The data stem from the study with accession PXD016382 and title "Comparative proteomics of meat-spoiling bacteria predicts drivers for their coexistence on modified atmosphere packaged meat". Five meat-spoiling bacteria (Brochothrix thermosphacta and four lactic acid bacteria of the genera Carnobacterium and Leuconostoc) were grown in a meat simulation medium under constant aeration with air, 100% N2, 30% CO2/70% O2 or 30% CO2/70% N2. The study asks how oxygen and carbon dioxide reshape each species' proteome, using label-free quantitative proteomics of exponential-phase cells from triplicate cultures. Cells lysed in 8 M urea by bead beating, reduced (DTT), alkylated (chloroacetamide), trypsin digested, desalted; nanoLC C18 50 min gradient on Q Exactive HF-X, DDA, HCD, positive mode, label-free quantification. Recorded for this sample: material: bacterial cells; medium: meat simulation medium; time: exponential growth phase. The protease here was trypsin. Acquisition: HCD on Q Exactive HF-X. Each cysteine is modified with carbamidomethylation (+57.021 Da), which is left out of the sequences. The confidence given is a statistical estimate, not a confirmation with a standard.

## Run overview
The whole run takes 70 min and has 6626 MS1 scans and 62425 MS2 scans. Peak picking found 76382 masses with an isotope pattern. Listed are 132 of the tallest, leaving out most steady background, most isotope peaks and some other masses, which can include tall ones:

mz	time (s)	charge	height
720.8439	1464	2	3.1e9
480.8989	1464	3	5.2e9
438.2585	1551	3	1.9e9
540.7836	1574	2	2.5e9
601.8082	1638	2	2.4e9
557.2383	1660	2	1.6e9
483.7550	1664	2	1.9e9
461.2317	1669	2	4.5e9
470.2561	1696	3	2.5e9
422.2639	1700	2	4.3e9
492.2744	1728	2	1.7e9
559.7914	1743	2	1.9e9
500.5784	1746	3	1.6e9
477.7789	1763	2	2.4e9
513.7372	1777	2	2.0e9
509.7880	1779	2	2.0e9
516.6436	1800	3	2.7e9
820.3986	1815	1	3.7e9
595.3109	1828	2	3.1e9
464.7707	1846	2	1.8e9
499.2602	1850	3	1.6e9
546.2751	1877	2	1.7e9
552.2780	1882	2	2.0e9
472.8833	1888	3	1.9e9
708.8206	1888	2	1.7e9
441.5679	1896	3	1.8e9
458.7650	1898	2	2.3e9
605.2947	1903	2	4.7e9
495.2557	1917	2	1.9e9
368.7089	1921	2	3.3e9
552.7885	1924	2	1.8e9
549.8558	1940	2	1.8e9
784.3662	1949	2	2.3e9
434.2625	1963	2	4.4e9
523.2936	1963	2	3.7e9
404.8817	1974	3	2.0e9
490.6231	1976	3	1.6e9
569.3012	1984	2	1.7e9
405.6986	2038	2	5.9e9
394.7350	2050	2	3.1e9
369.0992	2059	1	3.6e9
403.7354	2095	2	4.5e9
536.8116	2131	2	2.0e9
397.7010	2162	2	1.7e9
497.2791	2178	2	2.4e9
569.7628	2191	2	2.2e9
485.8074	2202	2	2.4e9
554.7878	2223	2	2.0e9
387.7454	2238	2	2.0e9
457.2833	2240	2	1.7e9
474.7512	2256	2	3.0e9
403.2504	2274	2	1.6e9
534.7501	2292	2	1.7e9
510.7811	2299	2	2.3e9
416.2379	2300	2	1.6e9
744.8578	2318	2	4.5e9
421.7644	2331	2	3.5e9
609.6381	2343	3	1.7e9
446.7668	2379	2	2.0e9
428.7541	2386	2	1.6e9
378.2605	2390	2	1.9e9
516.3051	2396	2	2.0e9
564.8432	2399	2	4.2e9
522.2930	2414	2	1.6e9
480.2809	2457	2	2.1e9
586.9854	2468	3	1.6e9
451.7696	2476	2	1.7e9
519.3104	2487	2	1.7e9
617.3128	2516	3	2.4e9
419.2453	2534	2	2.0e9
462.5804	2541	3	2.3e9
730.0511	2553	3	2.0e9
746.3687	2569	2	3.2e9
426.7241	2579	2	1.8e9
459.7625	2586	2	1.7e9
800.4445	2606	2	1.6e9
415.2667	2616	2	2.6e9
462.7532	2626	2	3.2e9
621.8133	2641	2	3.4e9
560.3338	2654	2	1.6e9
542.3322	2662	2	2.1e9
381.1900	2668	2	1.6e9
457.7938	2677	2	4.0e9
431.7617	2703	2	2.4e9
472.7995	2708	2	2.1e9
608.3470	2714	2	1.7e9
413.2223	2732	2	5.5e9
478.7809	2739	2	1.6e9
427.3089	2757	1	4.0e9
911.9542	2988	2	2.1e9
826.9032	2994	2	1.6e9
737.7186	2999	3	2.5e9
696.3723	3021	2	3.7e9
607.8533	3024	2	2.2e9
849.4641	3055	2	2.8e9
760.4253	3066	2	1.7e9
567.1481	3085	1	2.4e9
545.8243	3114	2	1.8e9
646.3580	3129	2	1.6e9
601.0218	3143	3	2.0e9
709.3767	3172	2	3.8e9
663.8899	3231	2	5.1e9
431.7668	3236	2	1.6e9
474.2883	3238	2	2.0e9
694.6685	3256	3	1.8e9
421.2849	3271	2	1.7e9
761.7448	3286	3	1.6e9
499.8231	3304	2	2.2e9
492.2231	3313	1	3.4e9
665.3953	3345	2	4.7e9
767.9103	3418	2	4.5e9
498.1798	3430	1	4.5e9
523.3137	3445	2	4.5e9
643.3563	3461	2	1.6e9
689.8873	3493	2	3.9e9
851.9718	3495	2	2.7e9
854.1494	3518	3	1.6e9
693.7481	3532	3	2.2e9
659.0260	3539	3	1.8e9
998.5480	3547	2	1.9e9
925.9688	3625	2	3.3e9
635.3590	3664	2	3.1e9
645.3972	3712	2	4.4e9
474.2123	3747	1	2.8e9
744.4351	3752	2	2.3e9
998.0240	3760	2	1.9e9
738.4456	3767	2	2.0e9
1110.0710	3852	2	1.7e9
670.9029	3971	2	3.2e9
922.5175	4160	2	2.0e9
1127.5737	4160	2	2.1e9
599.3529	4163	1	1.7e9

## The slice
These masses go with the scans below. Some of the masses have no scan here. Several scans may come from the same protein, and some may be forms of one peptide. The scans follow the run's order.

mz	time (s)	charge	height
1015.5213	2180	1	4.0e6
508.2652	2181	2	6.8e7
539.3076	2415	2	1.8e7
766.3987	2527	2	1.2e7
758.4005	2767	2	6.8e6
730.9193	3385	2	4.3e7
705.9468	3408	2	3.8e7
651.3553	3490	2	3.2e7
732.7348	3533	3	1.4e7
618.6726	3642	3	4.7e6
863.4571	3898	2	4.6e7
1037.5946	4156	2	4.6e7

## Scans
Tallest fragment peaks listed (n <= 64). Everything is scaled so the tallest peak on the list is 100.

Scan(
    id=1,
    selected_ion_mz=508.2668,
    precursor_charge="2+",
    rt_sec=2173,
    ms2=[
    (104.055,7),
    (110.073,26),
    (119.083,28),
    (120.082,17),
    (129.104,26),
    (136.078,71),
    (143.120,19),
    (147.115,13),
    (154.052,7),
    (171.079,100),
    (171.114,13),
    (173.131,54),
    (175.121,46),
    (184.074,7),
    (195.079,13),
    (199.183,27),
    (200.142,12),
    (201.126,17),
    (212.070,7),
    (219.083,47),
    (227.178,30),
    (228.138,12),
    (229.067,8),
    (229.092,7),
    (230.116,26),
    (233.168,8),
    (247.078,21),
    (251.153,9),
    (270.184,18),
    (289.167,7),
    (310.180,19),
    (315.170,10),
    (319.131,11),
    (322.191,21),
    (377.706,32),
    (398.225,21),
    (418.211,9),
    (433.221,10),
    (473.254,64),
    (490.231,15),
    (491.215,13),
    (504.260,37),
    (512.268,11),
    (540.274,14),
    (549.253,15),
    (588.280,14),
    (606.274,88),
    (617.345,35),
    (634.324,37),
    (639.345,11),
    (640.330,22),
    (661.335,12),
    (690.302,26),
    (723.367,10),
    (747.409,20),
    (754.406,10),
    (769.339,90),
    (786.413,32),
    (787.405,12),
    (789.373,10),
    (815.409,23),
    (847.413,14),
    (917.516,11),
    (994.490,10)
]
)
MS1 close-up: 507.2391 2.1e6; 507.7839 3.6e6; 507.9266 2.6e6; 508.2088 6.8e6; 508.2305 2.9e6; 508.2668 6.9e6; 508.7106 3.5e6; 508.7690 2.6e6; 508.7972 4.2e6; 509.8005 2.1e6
Candidates:
  TQFVTEYK	good, 90%
Protein: UDP-N-acetylmuramoylalanine--D-glutamate ligase (murD, A0AAW9K2X2)
Fragment annotation: 136.08 [immonium Y]; 786.41 [y6]; 129.10 [y1-H2O]; 230.12 [b2]; 310.18 [y2]; 120.08 [immonium F]; 540.27 [y4]; 147.12 [y1]; 639.35 [y5]
Likely interfering peptide: VGLIGTNGTGK (2+), giving 270.18 [b3]; 634.32 [y7]; 747.41 [y8]; 917.52 [y10]

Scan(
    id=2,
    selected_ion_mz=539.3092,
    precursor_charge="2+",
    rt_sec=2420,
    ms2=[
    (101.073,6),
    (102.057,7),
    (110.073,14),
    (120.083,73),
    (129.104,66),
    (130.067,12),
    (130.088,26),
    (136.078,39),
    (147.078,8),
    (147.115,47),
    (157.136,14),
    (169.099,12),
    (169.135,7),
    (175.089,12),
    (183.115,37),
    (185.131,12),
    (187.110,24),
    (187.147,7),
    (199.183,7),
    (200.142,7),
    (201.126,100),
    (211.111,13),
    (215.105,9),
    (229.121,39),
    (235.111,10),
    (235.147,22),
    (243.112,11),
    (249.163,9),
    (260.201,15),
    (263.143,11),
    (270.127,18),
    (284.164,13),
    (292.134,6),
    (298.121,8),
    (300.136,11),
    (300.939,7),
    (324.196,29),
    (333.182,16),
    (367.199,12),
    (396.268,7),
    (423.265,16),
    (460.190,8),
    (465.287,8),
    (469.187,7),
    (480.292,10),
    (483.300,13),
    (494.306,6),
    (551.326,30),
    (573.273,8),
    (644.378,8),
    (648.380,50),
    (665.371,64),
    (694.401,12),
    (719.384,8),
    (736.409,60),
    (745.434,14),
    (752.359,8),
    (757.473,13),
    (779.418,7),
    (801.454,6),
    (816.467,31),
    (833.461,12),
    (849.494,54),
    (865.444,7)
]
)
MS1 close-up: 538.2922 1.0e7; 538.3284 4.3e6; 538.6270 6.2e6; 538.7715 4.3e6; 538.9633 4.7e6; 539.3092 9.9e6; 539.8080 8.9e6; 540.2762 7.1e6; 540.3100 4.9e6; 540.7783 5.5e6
Candidates:
  EVLANGAYLK	firm, 99%
Protein: UDP-N-acetylmuramoylalanine--D-glutamate ligase (murD, A0AAW9K2X2)
Fragment annotation: 201.13 [a2]; 129.10 [y1-H2O]; 665.37 [y6]; 736.41 [y7]; 849.49 [y8]; 147.12 [y1]; 136.08 [immonium Y]; 229.12 [b2]; 551.33 [y5]; 324.20 [b3-H2O]; 130.09 [y1-NH3]; 423.27 [y3]; 260.20 [y2]; 157.14 [int LA-CO]; 211.11 [b2-H2O]; 185.13 [int LA]; 243.11 [int ANG]; 235.11 [int AY]; 719.38 [y7-NH3]; 102.06 [a1]; 292.13 [int GAY]; 494.31 [y4]

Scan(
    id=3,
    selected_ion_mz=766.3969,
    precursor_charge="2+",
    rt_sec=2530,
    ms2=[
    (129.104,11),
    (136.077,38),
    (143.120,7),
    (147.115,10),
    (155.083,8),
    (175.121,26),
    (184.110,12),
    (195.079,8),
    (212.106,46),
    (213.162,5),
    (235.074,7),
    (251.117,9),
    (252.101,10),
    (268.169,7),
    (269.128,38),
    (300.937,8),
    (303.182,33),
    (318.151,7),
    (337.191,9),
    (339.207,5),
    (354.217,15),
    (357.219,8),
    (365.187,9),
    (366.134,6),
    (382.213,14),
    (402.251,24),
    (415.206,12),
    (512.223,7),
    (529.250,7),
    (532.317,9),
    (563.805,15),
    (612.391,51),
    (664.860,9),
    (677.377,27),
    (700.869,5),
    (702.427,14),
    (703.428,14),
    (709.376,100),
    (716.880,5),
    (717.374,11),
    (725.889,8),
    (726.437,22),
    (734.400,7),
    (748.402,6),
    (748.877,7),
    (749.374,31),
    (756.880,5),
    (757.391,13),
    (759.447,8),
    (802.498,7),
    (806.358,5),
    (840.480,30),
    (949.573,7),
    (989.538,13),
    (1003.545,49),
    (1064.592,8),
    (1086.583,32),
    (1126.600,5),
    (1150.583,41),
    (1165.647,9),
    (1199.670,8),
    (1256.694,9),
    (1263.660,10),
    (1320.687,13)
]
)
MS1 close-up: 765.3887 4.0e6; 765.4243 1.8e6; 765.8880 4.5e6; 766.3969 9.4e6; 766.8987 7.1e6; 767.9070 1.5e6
Candidates:
  NPGIM[+15.9949]YNNPIVQR	firm, 99%
Protein: UDP-N-acetylmuramoylalanine--D-glutamate ligase (murD, A0AAW9K2X2)
Fragment annotation: 709.38 [y12++]; 612.39 [y5]; 1003.55 [y8]; 212.11 [b2]; 1150.58 [y9]; 269.13 [b3]; 136.08 [immonium Y]; 303.18 [y2]; 1086.58 [y9-CH4SO]; 840.48 [y7]; 677.38 [y12-CH4SO++]; 175.12 [y1]; 402.25 [y3]; 726.44 [y6]; 354.22 [a4]; 382.21 [b4]; 757.39 [p-H2O++]; 1320.69 [y11]; 415.21 [int PGIM[+15.9949]]; 184.11 [a2]; 252.10 [b3-NH3]; 1263.66 [y10]; 1256.69 [y11-CH4SO]; 365.19 [b4-NH3]; 251.12 [b3-H2O]; 1199.67 [y10-CH4SO]; 195.08 [b2-NH3]; 155.08 [int PG]; 734.40 [p-CH4SO++]; 512.22 [b5-NH3]; 529.25 [b5]; 318.15 [int GIM[+15.9949]]; 268.17 [int PGI]; 700.87 [y12-NH3++]; 213.16 [int IV]; 806.36 [b7]

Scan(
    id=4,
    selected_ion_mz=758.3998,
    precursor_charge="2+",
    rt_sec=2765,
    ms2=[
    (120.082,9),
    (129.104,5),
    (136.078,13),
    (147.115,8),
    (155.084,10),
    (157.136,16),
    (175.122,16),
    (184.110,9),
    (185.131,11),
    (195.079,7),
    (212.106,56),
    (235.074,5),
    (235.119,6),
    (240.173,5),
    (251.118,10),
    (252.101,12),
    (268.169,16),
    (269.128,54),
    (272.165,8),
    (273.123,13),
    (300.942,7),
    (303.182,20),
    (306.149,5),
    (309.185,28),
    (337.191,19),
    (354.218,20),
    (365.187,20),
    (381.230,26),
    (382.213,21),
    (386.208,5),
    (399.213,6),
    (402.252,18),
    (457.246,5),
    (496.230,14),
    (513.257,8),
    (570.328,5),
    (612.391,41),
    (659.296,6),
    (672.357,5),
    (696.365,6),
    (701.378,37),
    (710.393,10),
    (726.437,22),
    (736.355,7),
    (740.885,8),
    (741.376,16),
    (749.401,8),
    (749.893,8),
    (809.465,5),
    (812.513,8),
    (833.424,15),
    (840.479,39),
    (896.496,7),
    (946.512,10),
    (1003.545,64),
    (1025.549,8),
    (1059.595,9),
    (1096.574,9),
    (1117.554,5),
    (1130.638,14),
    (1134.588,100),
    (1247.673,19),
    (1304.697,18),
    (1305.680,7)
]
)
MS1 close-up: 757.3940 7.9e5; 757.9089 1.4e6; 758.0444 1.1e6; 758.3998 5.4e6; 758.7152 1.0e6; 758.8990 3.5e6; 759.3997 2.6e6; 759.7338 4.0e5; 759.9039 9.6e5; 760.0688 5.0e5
Compared with scan 3, the neutral mass is about 15.99 Da lighter. The peaks in common include that scan's b4, y1, y2, y3, y5, y6, y7 and y8. Shifted by that mass, divided by the ion's charge: that scan's b5 to 513.26, y9 to 1134.59, y10 to 1247.67, y11 to 1304.70, y12++ to 701.38.
Candidates:
  NPGIMYNNPIVQR	firm, 99%
Protein: UDP-N-acetylmuramoylalanine--D-glutamate ligase (murD, A0AAW9K2X2)
Fragment annotation: 1134.59 [y9]; 1003.55 [y8]; 212.11 [b2]; 269.13 [b3]; 612.39 [y5]; 840.48 [y7]; 701.38 [y12++]; 726.44 [y6]; 382.21 [b4]; 354.22 [a4]; 365.19 [b4-NH3]; 303.18 [y2]; 1247.67 [y10]; 1304.70 [y11]; 402.25 [y3]; 175.12 [y1]; 268.17 [int PGI]; 496.23 [b5-NH3]; 136.08 [immonium Y]; 252.10 [b3-NH3]; 155.08 [int PG]; 251.12 [b3-H2O]; 184.11 [a2]; 513.26 [b5]; 749.40 [p-H2O++]; 749.89 [p-NH3++]; 195.08 [b2-NH3]; 399.21 [int PGIM]; 659.30 [b6-NH3]; 1117.55 [y9-NH3]
Likely interfering peptide: SANIALIHYTDGIK (2+), giving 147.12 [y1]; 273.12 [b3]; 386.21 [b4]; 457.25 [b5]; 696.37 [y6]; 833.42 [y7]; 946.51 [y8]; 1059.60 [y9]; 1130.64 [y10]

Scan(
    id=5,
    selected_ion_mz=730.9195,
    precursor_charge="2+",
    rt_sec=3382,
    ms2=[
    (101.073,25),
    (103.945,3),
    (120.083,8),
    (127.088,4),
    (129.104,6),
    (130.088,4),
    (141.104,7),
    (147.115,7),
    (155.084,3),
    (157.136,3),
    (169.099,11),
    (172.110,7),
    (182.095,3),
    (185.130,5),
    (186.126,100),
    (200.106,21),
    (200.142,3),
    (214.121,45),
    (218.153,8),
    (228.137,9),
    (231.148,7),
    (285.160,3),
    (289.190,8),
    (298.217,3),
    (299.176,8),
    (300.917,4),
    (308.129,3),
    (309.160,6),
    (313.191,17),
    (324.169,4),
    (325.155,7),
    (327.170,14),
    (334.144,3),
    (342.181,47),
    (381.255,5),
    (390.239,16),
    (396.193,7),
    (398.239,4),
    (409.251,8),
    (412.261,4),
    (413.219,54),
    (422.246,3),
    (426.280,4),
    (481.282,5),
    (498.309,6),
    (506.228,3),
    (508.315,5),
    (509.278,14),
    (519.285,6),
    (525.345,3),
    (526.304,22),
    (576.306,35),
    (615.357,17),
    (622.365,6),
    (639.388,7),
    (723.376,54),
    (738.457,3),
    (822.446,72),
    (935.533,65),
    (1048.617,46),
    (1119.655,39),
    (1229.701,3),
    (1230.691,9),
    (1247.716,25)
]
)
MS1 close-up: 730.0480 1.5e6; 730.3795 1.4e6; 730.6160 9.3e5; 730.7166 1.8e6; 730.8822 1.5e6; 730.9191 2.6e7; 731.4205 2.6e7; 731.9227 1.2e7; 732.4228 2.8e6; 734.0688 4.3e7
Candidates:
  NVQALIVFGETAAK	firm, 99%
Protein: UDP-N-acetylmuramoylalanine--D-glutamate ligase (murD, A0AAW9K2X2)
Fragment annotation: 186.13 [a2]; 822.45 [y8]; 935.53 [y9]; 723.38 [y7]; 413.22 [b4]; 342.18 [b3]; 1048.62 [y10]; 214.12 [b2]; 1119.66 [y11]; 576.31 [y6]; 1247.72 [y12]; 101.07 [immonium Q]; 526.30 [b5]; 200.11 [int QA]; 615.36 [y12-H2O++]; 313.19 [int QAL]; 390.24 [y4]; 509.28 [b5-NH3]; 228.14 [int VQ]; 1230.69 [y12-NH3]; 120.08 [immonium F]; 218.15 [y2]; 299.18 [int VQA]; 289.19 [y3]; 639.39 [b6]; 147.12 [y1]; 396.19 [b4-NH3]; 325.16 [b3-NH3]; 172.11 [int QA-CO]; 622.37 [b6-NH3]; 129.10 [y1-H2O]; 519.29 [y5]; 498.31 [a5]; 185.13 [int AL]; 412.26 [int VQAL]; 324.17 [b3-H2O]; 426.28 [int QALI]; 130.09 [y1-NH3]; 298.22 [int ALI]; 157.14 [int AL-CO]; 738.46 [b7]; 334.14 [int FGE]; 1229.70 [y12-H2O]; 200.14 [y2-H2O]

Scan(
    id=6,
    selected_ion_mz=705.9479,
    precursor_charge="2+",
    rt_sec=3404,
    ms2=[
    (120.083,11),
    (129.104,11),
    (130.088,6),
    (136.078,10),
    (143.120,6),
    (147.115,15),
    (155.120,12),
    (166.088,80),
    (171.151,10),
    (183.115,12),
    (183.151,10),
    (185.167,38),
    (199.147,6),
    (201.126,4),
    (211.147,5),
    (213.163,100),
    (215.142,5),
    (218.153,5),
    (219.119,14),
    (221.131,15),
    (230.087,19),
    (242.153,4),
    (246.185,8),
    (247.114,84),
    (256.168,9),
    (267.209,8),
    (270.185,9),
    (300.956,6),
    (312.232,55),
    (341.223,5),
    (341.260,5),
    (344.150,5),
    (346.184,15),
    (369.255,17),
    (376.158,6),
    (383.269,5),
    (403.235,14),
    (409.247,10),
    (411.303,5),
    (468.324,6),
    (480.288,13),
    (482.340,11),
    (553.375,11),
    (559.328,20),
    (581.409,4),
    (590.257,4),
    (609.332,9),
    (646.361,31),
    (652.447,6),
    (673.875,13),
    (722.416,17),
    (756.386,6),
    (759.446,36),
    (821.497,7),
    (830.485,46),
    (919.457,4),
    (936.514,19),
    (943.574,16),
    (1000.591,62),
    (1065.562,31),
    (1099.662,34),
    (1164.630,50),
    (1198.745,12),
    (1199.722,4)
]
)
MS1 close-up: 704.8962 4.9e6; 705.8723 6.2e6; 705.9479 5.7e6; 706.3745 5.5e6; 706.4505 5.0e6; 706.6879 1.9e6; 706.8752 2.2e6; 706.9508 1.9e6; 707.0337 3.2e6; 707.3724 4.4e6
Candidates:
  VLVVGLALSGVNAAK	firm, 99%
Protein: UDP-N-acetylmuramoylalanine--D-glutamate ligase (murD, A0AAW9K2X2)
Fragment annotation: 213.16 [b2]; 1000.59 [y11]; 312.23 [b3]; 830.49 [y9]; 185.17 [a2]; 759.45 [y8]; 1099.66 [y12]; 646.36 [y7]; 559.33 [y6]; 369.26 [int LVVG]; 943.57 [y10]; 147.12 [y1]; 403.24 [y4]; 129.10 [y1-H2O]; 171.15 [int VV-CO]; 270.19 [int VGL]; 256.17 [int VVG]; 468.32 [b5]; 130.09 [y1-NH3]; 652.45 [b7]; 199.15 [int VV]; 341.22 [int VGLA]; 218.15 [y2]; 411.30 [b4]; 581.41 [b6]; 201.13 [y2-NH3]; 242.15 [int GLA]
Likely interfering peptide: VM[+15.9949]VEDVLEAYVK (2+), giving 246.19 [y2]; 247.11 [b2]; 346.18 [b3]; 409.25 [y3]; 480.29 [y4]; 590.26 [b5]; 609.33 [y5]; 722.42 [y6]; 936.51 [y8]; 1065.56 [y9]; 1164.63 [y10]

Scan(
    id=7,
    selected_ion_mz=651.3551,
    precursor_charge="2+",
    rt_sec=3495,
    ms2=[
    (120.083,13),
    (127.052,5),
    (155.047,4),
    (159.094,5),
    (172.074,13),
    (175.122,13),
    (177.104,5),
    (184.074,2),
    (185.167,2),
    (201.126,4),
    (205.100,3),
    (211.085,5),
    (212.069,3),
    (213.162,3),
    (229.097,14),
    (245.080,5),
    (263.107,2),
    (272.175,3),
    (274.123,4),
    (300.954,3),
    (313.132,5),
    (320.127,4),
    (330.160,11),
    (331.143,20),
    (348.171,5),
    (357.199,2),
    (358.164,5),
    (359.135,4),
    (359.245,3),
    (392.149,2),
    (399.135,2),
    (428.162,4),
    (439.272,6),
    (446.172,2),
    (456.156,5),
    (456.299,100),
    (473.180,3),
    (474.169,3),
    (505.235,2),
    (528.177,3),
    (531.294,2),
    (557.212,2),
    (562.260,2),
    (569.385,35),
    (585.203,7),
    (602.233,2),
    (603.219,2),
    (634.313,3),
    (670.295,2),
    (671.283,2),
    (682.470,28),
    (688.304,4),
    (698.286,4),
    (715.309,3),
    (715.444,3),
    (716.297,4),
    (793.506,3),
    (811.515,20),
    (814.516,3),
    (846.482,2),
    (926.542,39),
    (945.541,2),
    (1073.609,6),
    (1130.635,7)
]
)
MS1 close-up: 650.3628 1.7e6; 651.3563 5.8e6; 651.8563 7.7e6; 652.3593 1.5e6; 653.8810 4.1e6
Candidates:
  GNGFDELIPALR	firm, 99%
Protein: UDP-N-acetylmuramoylalanine--D-glutamate ligase (murD, A0AAW9K2X2)
Fragment annotation: 456.30 [y4]; 926.54 [y8]; 569.39 [y5]; 682.47 [y6]; 811.52 [y7]; 229.10 [b3]; 120.08 [immonium F]; 172.07 [b2]; 175.12 [y1]; 1130.64 [y10]; 1073.61 [y9]; 439.27 [y4-NH3]; 177.10 [int GF-CO]; 211.09 [b3-H2O]; 358.16 [int DEL]; 245.08 [int DE]; 716.30 [b7-NH3]; 155.05 [b2-NH3]; 320.13 [int GFD]; 474.17 [b5-NH3]; 473.18 [b5-H2O]; 359.25 [y3]; 205.10 [int GF]; 793.51 [y7-H2O]; 715.31 [b7-H2O]; 212.07 [b3-NH3]; 263.11 [int FD]; 602.23 [b6-H2O]; 392.15 [int FDE]; 505.24 [int FDEL]

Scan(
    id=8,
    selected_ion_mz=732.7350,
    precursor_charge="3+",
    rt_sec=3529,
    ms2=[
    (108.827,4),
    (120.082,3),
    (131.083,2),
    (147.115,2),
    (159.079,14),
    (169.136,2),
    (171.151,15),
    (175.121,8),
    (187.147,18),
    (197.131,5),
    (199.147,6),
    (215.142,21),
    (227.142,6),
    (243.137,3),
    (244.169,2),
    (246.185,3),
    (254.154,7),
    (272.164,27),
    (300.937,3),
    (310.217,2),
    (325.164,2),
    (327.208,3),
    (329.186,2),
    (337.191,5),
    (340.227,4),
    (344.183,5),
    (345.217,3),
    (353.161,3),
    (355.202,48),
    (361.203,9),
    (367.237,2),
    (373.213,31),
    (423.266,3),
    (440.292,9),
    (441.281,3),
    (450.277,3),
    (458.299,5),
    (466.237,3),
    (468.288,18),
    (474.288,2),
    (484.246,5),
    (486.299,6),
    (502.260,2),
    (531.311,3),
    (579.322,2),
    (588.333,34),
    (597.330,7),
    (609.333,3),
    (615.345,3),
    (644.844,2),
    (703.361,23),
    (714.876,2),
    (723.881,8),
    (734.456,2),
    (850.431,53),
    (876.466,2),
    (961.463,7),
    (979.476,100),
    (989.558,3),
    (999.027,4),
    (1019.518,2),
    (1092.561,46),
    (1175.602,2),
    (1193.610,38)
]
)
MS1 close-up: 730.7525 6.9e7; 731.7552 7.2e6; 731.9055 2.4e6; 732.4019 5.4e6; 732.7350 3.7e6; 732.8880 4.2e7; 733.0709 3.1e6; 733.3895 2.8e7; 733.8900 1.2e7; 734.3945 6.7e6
Candidates:
  VVTGGHPVELLDEDFELVVK picked at isotope +1	tentative, 55%
Protein: UDP-N-acetylmuramoylalanine--D-glutamate ligase (murD, A0AAW9K2X2), if the peptide is right
Fragment annotation: 171.15 [a2]; 199.15 [b2]; 999.03 [y18++]; 989.56 [b10]; 246.19 [y2]; 609.33 [b12++]; 120.08 [immonium F]; 876.47 [b9]; 147.12 [y1]; 734.46 [y6]

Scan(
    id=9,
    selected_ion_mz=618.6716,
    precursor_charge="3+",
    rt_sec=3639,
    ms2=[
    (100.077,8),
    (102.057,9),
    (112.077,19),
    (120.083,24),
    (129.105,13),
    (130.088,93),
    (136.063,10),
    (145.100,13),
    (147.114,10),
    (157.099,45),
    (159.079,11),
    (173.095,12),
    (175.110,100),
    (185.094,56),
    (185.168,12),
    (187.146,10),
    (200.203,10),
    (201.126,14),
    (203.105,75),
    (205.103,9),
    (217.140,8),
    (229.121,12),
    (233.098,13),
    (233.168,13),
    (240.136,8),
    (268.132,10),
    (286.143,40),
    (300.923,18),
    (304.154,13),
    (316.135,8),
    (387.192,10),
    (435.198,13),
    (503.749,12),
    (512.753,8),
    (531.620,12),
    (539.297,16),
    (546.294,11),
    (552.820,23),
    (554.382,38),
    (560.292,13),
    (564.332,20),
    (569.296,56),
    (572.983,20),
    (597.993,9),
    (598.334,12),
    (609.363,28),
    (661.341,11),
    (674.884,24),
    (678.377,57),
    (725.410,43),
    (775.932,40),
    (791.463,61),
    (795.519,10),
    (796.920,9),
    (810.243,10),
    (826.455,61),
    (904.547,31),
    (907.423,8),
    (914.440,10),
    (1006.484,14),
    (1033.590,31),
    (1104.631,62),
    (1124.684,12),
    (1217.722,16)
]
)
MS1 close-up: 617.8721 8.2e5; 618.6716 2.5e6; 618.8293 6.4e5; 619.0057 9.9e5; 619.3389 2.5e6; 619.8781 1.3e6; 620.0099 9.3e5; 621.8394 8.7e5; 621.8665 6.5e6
Candidates:
  TTTTTMIAEILNFNRK	firm, 99%
Protein: UDP-N-acetylmuramoylalanine--D-glutamate ligase (murD, A0AAW9K2X2)
Fragment annotation: 175.11 [a2]; 130.09 [y1-NH3]; 203.11 [b2]; 1104.63 [y9]; 826.46 [y14++]; 791.46 [y6]; 678.38 [y5]; 185.09 [b2-H2O]; 725.41 [y12++]; 775.93 [y13++]; 286.14 [b3-H2O]; 904.55 [y7]; 1033.59 [y8]; 609.36 [y10++]; 120.08 [immonium F]; 674.88 [y11++]; 552.82 [y9++]; 564.33 [y4]; 1217.72 [y10]; 304.15 [b3]; 129.11 [y1-H2O]; 233.10 [int TM]; 435.20 [int TTTM]; 147.11 [y1]; 387.19 [b4-H2O]; 205.10 [int TM-CO]; 102.06 [immonium E]

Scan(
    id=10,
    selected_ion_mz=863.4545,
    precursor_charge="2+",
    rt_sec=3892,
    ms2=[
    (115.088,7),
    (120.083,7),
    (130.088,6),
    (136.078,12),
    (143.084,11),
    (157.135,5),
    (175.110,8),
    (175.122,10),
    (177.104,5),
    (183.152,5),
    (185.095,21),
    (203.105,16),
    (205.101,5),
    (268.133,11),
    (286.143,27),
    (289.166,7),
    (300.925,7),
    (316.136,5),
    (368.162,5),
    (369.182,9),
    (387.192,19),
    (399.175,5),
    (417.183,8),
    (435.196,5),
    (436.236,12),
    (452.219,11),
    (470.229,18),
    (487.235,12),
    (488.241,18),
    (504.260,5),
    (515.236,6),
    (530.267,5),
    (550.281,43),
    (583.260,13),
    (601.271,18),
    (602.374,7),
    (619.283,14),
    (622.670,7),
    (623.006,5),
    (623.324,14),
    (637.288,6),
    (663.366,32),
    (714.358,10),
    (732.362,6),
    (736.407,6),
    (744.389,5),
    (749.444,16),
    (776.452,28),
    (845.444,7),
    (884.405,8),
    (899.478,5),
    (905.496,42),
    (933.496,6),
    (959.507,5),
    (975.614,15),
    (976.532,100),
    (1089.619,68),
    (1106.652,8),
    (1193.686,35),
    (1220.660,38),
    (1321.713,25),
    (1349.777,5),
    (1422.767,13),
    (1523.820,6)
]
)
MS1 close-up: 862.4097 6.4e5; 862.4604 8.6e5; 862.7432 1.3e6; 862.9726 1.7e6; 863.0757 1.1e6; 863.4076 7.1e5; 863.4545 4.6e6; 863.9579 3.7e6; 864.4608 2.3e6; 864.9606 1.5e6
Against scan 9, the neutral mass is about 128.10 Da lighter. Recurring here: that scan's b2. Moved by the same mass: that scan's y4 to 436.24 (y3 here), y5 to 550.28 (y4 here), y6 to 663.37 (y5 here), y7 to 776.45 (y6 here), y8 to 905.50 (y7 here).
Candidates:
  TTTTTMIAEILNFNR	firm, 99%
Protein: UDP-N-acetylmuramoylalanine--D-glutamate ligase (murD, A0AAW9K2X2)
Fragment annotation: 976.53 [y8]; 1089.62 [y9]; 550.28 [y4]; 905.50 [y7]; 1220.66 [y10]; 663.37 [y5]; 776.45 [y6]; 286.14 [b3-H2O]; 1321.71 [y11]; 185.10 [b2-H2O]; 387.19 [b4-H2O]; 488.24 [b5-H2O]; 203.11 [b2]; 619.28 [b6-H2O]; 1422.77 [y12]; 436.24 [y3]; 175.12 [y1]; 175.11 [a2]; 289.17 [y2]; 120.08 [immonium F]; 732.36 [b7-H2O]; 1523.82 [y13]; 435.20 [int TTTM]; 959.51 [y8-NH3]
Likely interfering peptide: GFGNGVSMIIFSGIVAR (2+), giving 205.10 [b2]; 602.37 [y6]; 749.44 [y7]; 975.61 [y9]; 1106.65 [y10]; 1193.69 [y11]; 1349.78 [y13]

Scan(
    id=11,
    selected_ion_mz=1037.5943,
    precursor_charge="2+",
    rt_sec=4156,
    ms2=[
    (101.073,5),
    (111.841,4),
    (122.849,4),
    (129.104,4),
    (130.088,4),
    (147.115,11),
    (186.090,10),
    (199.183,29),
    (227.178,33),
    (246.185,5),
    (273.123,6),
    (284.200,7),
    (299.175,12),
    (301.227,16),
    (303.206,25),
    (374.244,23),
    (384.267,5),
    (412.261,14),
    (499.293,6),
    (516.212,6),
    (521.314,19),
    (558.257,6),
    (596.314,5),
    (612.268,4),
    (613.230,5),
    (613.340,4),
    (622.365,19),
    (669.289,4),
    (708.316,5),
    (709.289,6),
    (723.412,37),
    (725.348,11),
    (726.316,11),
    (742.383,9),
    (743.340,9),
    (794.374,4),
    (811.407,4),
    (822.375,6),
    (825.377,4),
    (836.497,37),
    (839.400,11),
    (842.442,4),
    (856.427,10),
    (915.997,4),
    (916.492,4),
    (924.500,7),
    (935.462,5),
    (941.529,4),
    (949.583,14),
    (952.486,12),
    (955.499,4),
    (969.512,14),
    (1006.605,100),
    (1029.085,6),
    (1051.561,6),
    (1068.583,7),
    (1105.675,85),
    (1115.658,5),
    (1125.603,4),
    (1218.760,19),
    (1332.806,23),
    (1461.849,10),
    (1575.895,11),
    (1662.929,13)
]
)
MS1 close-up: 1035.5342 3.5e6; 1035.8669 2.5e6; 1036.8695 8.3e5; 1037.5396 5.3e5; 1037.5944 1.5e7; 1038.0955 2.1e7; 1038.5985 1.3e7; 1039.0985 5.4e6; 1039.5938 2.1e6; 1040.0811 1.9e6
Candidates:
  LLGQSNENIVGLLTTFAGVK	firm, 99%
Protein: UDP-N-acetylmuramoylalanine--D-glutamate ligase (murD, A0AAW9K2X2)
Fragment annotation: 1006.61 [y10]; 1105.68 [y11]; 836.50 [y8]; 723.41 [y7]; 227.18 [b2]; 199.18 [a2]; 303.21 [y3]; 1332.81 [y13]; 374.24 [y4]; 1218.76 [y12]; 521.31 [y5]; 622.37 [y6]; 969.51 [b9]; 412.26 [b4]; 949.58 [y9]; 1662.93 [y16]; 952.49 [b9-NH3]; 299.18 [int LGQ]; 725.35 [b7-NH3]; 147.12 [y1]; 839.40 [b8-NH3]; 1575.90 [y15]; 186.09 [int GQ]; 1461.85 [y14]; 856.43 [b8]; 742.38 [b7]; 1068.58 [b10]; 284.20 [b3]; 924.50 [y18++]; 273.12 [int GQS]; 1029.09 [p-NH3++]; 499.29 [b5]; 1051.56 [b10-NH3]; 101.07 [immonium Q]; 384.27 [a4]; 596.31 [b6-NH3]; 246.19 [y2]; 916.49 [y18-NH3++ iso1]; 129.10 [y1-H2O]; 613.34 [b6]; 130.09 [y1-NH3]; 1125.60 [b11]; 916.00 [y18-NH3++]

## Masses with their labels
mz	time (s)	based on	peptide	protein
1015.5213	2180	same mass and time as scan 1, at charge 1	TQFVTEYK	murD
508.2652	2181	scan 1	TQFVTEYK	murD
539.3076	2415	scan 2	EVLANGAYLK	murD
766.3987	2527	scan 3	NPGIM[+15.9949]YNNPIVQR	murD
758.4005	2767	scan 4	NPGIMYNNPIVQR	murD
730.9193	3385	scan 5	NVQALIVFGETAAK	murD
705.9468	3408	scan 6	VLVVGLALSGVNAAK	murD
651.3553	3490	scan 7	GNGFDELIPALR	murD
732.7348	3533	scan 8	VVTGGHPVELLDEDFELVVK picked at isotope +1 (uncertain)	murD, if the peptide is right
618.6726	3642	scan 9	TTTTTMIAEILNFNRK	murD
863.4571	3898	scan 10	TTTTTMIAEILNFNR	murD
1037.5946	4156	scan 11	LLGQSNENIVGLLTTFAGVK	murD

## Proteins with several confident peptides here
- Scans 1, 2, 3, 4, 5, 6, 7, 9, 10 and 11: 9 peptides of UDP-N-acetylmuramoylalanine--D-glutamate ligase (murD, A0AAW9K2X2). These scans cover residues 12-26, 79-91, 124-139, 249-258, 295-314, 317-324 and 361-386 of its 460 residues. Scan 8 may belong here too.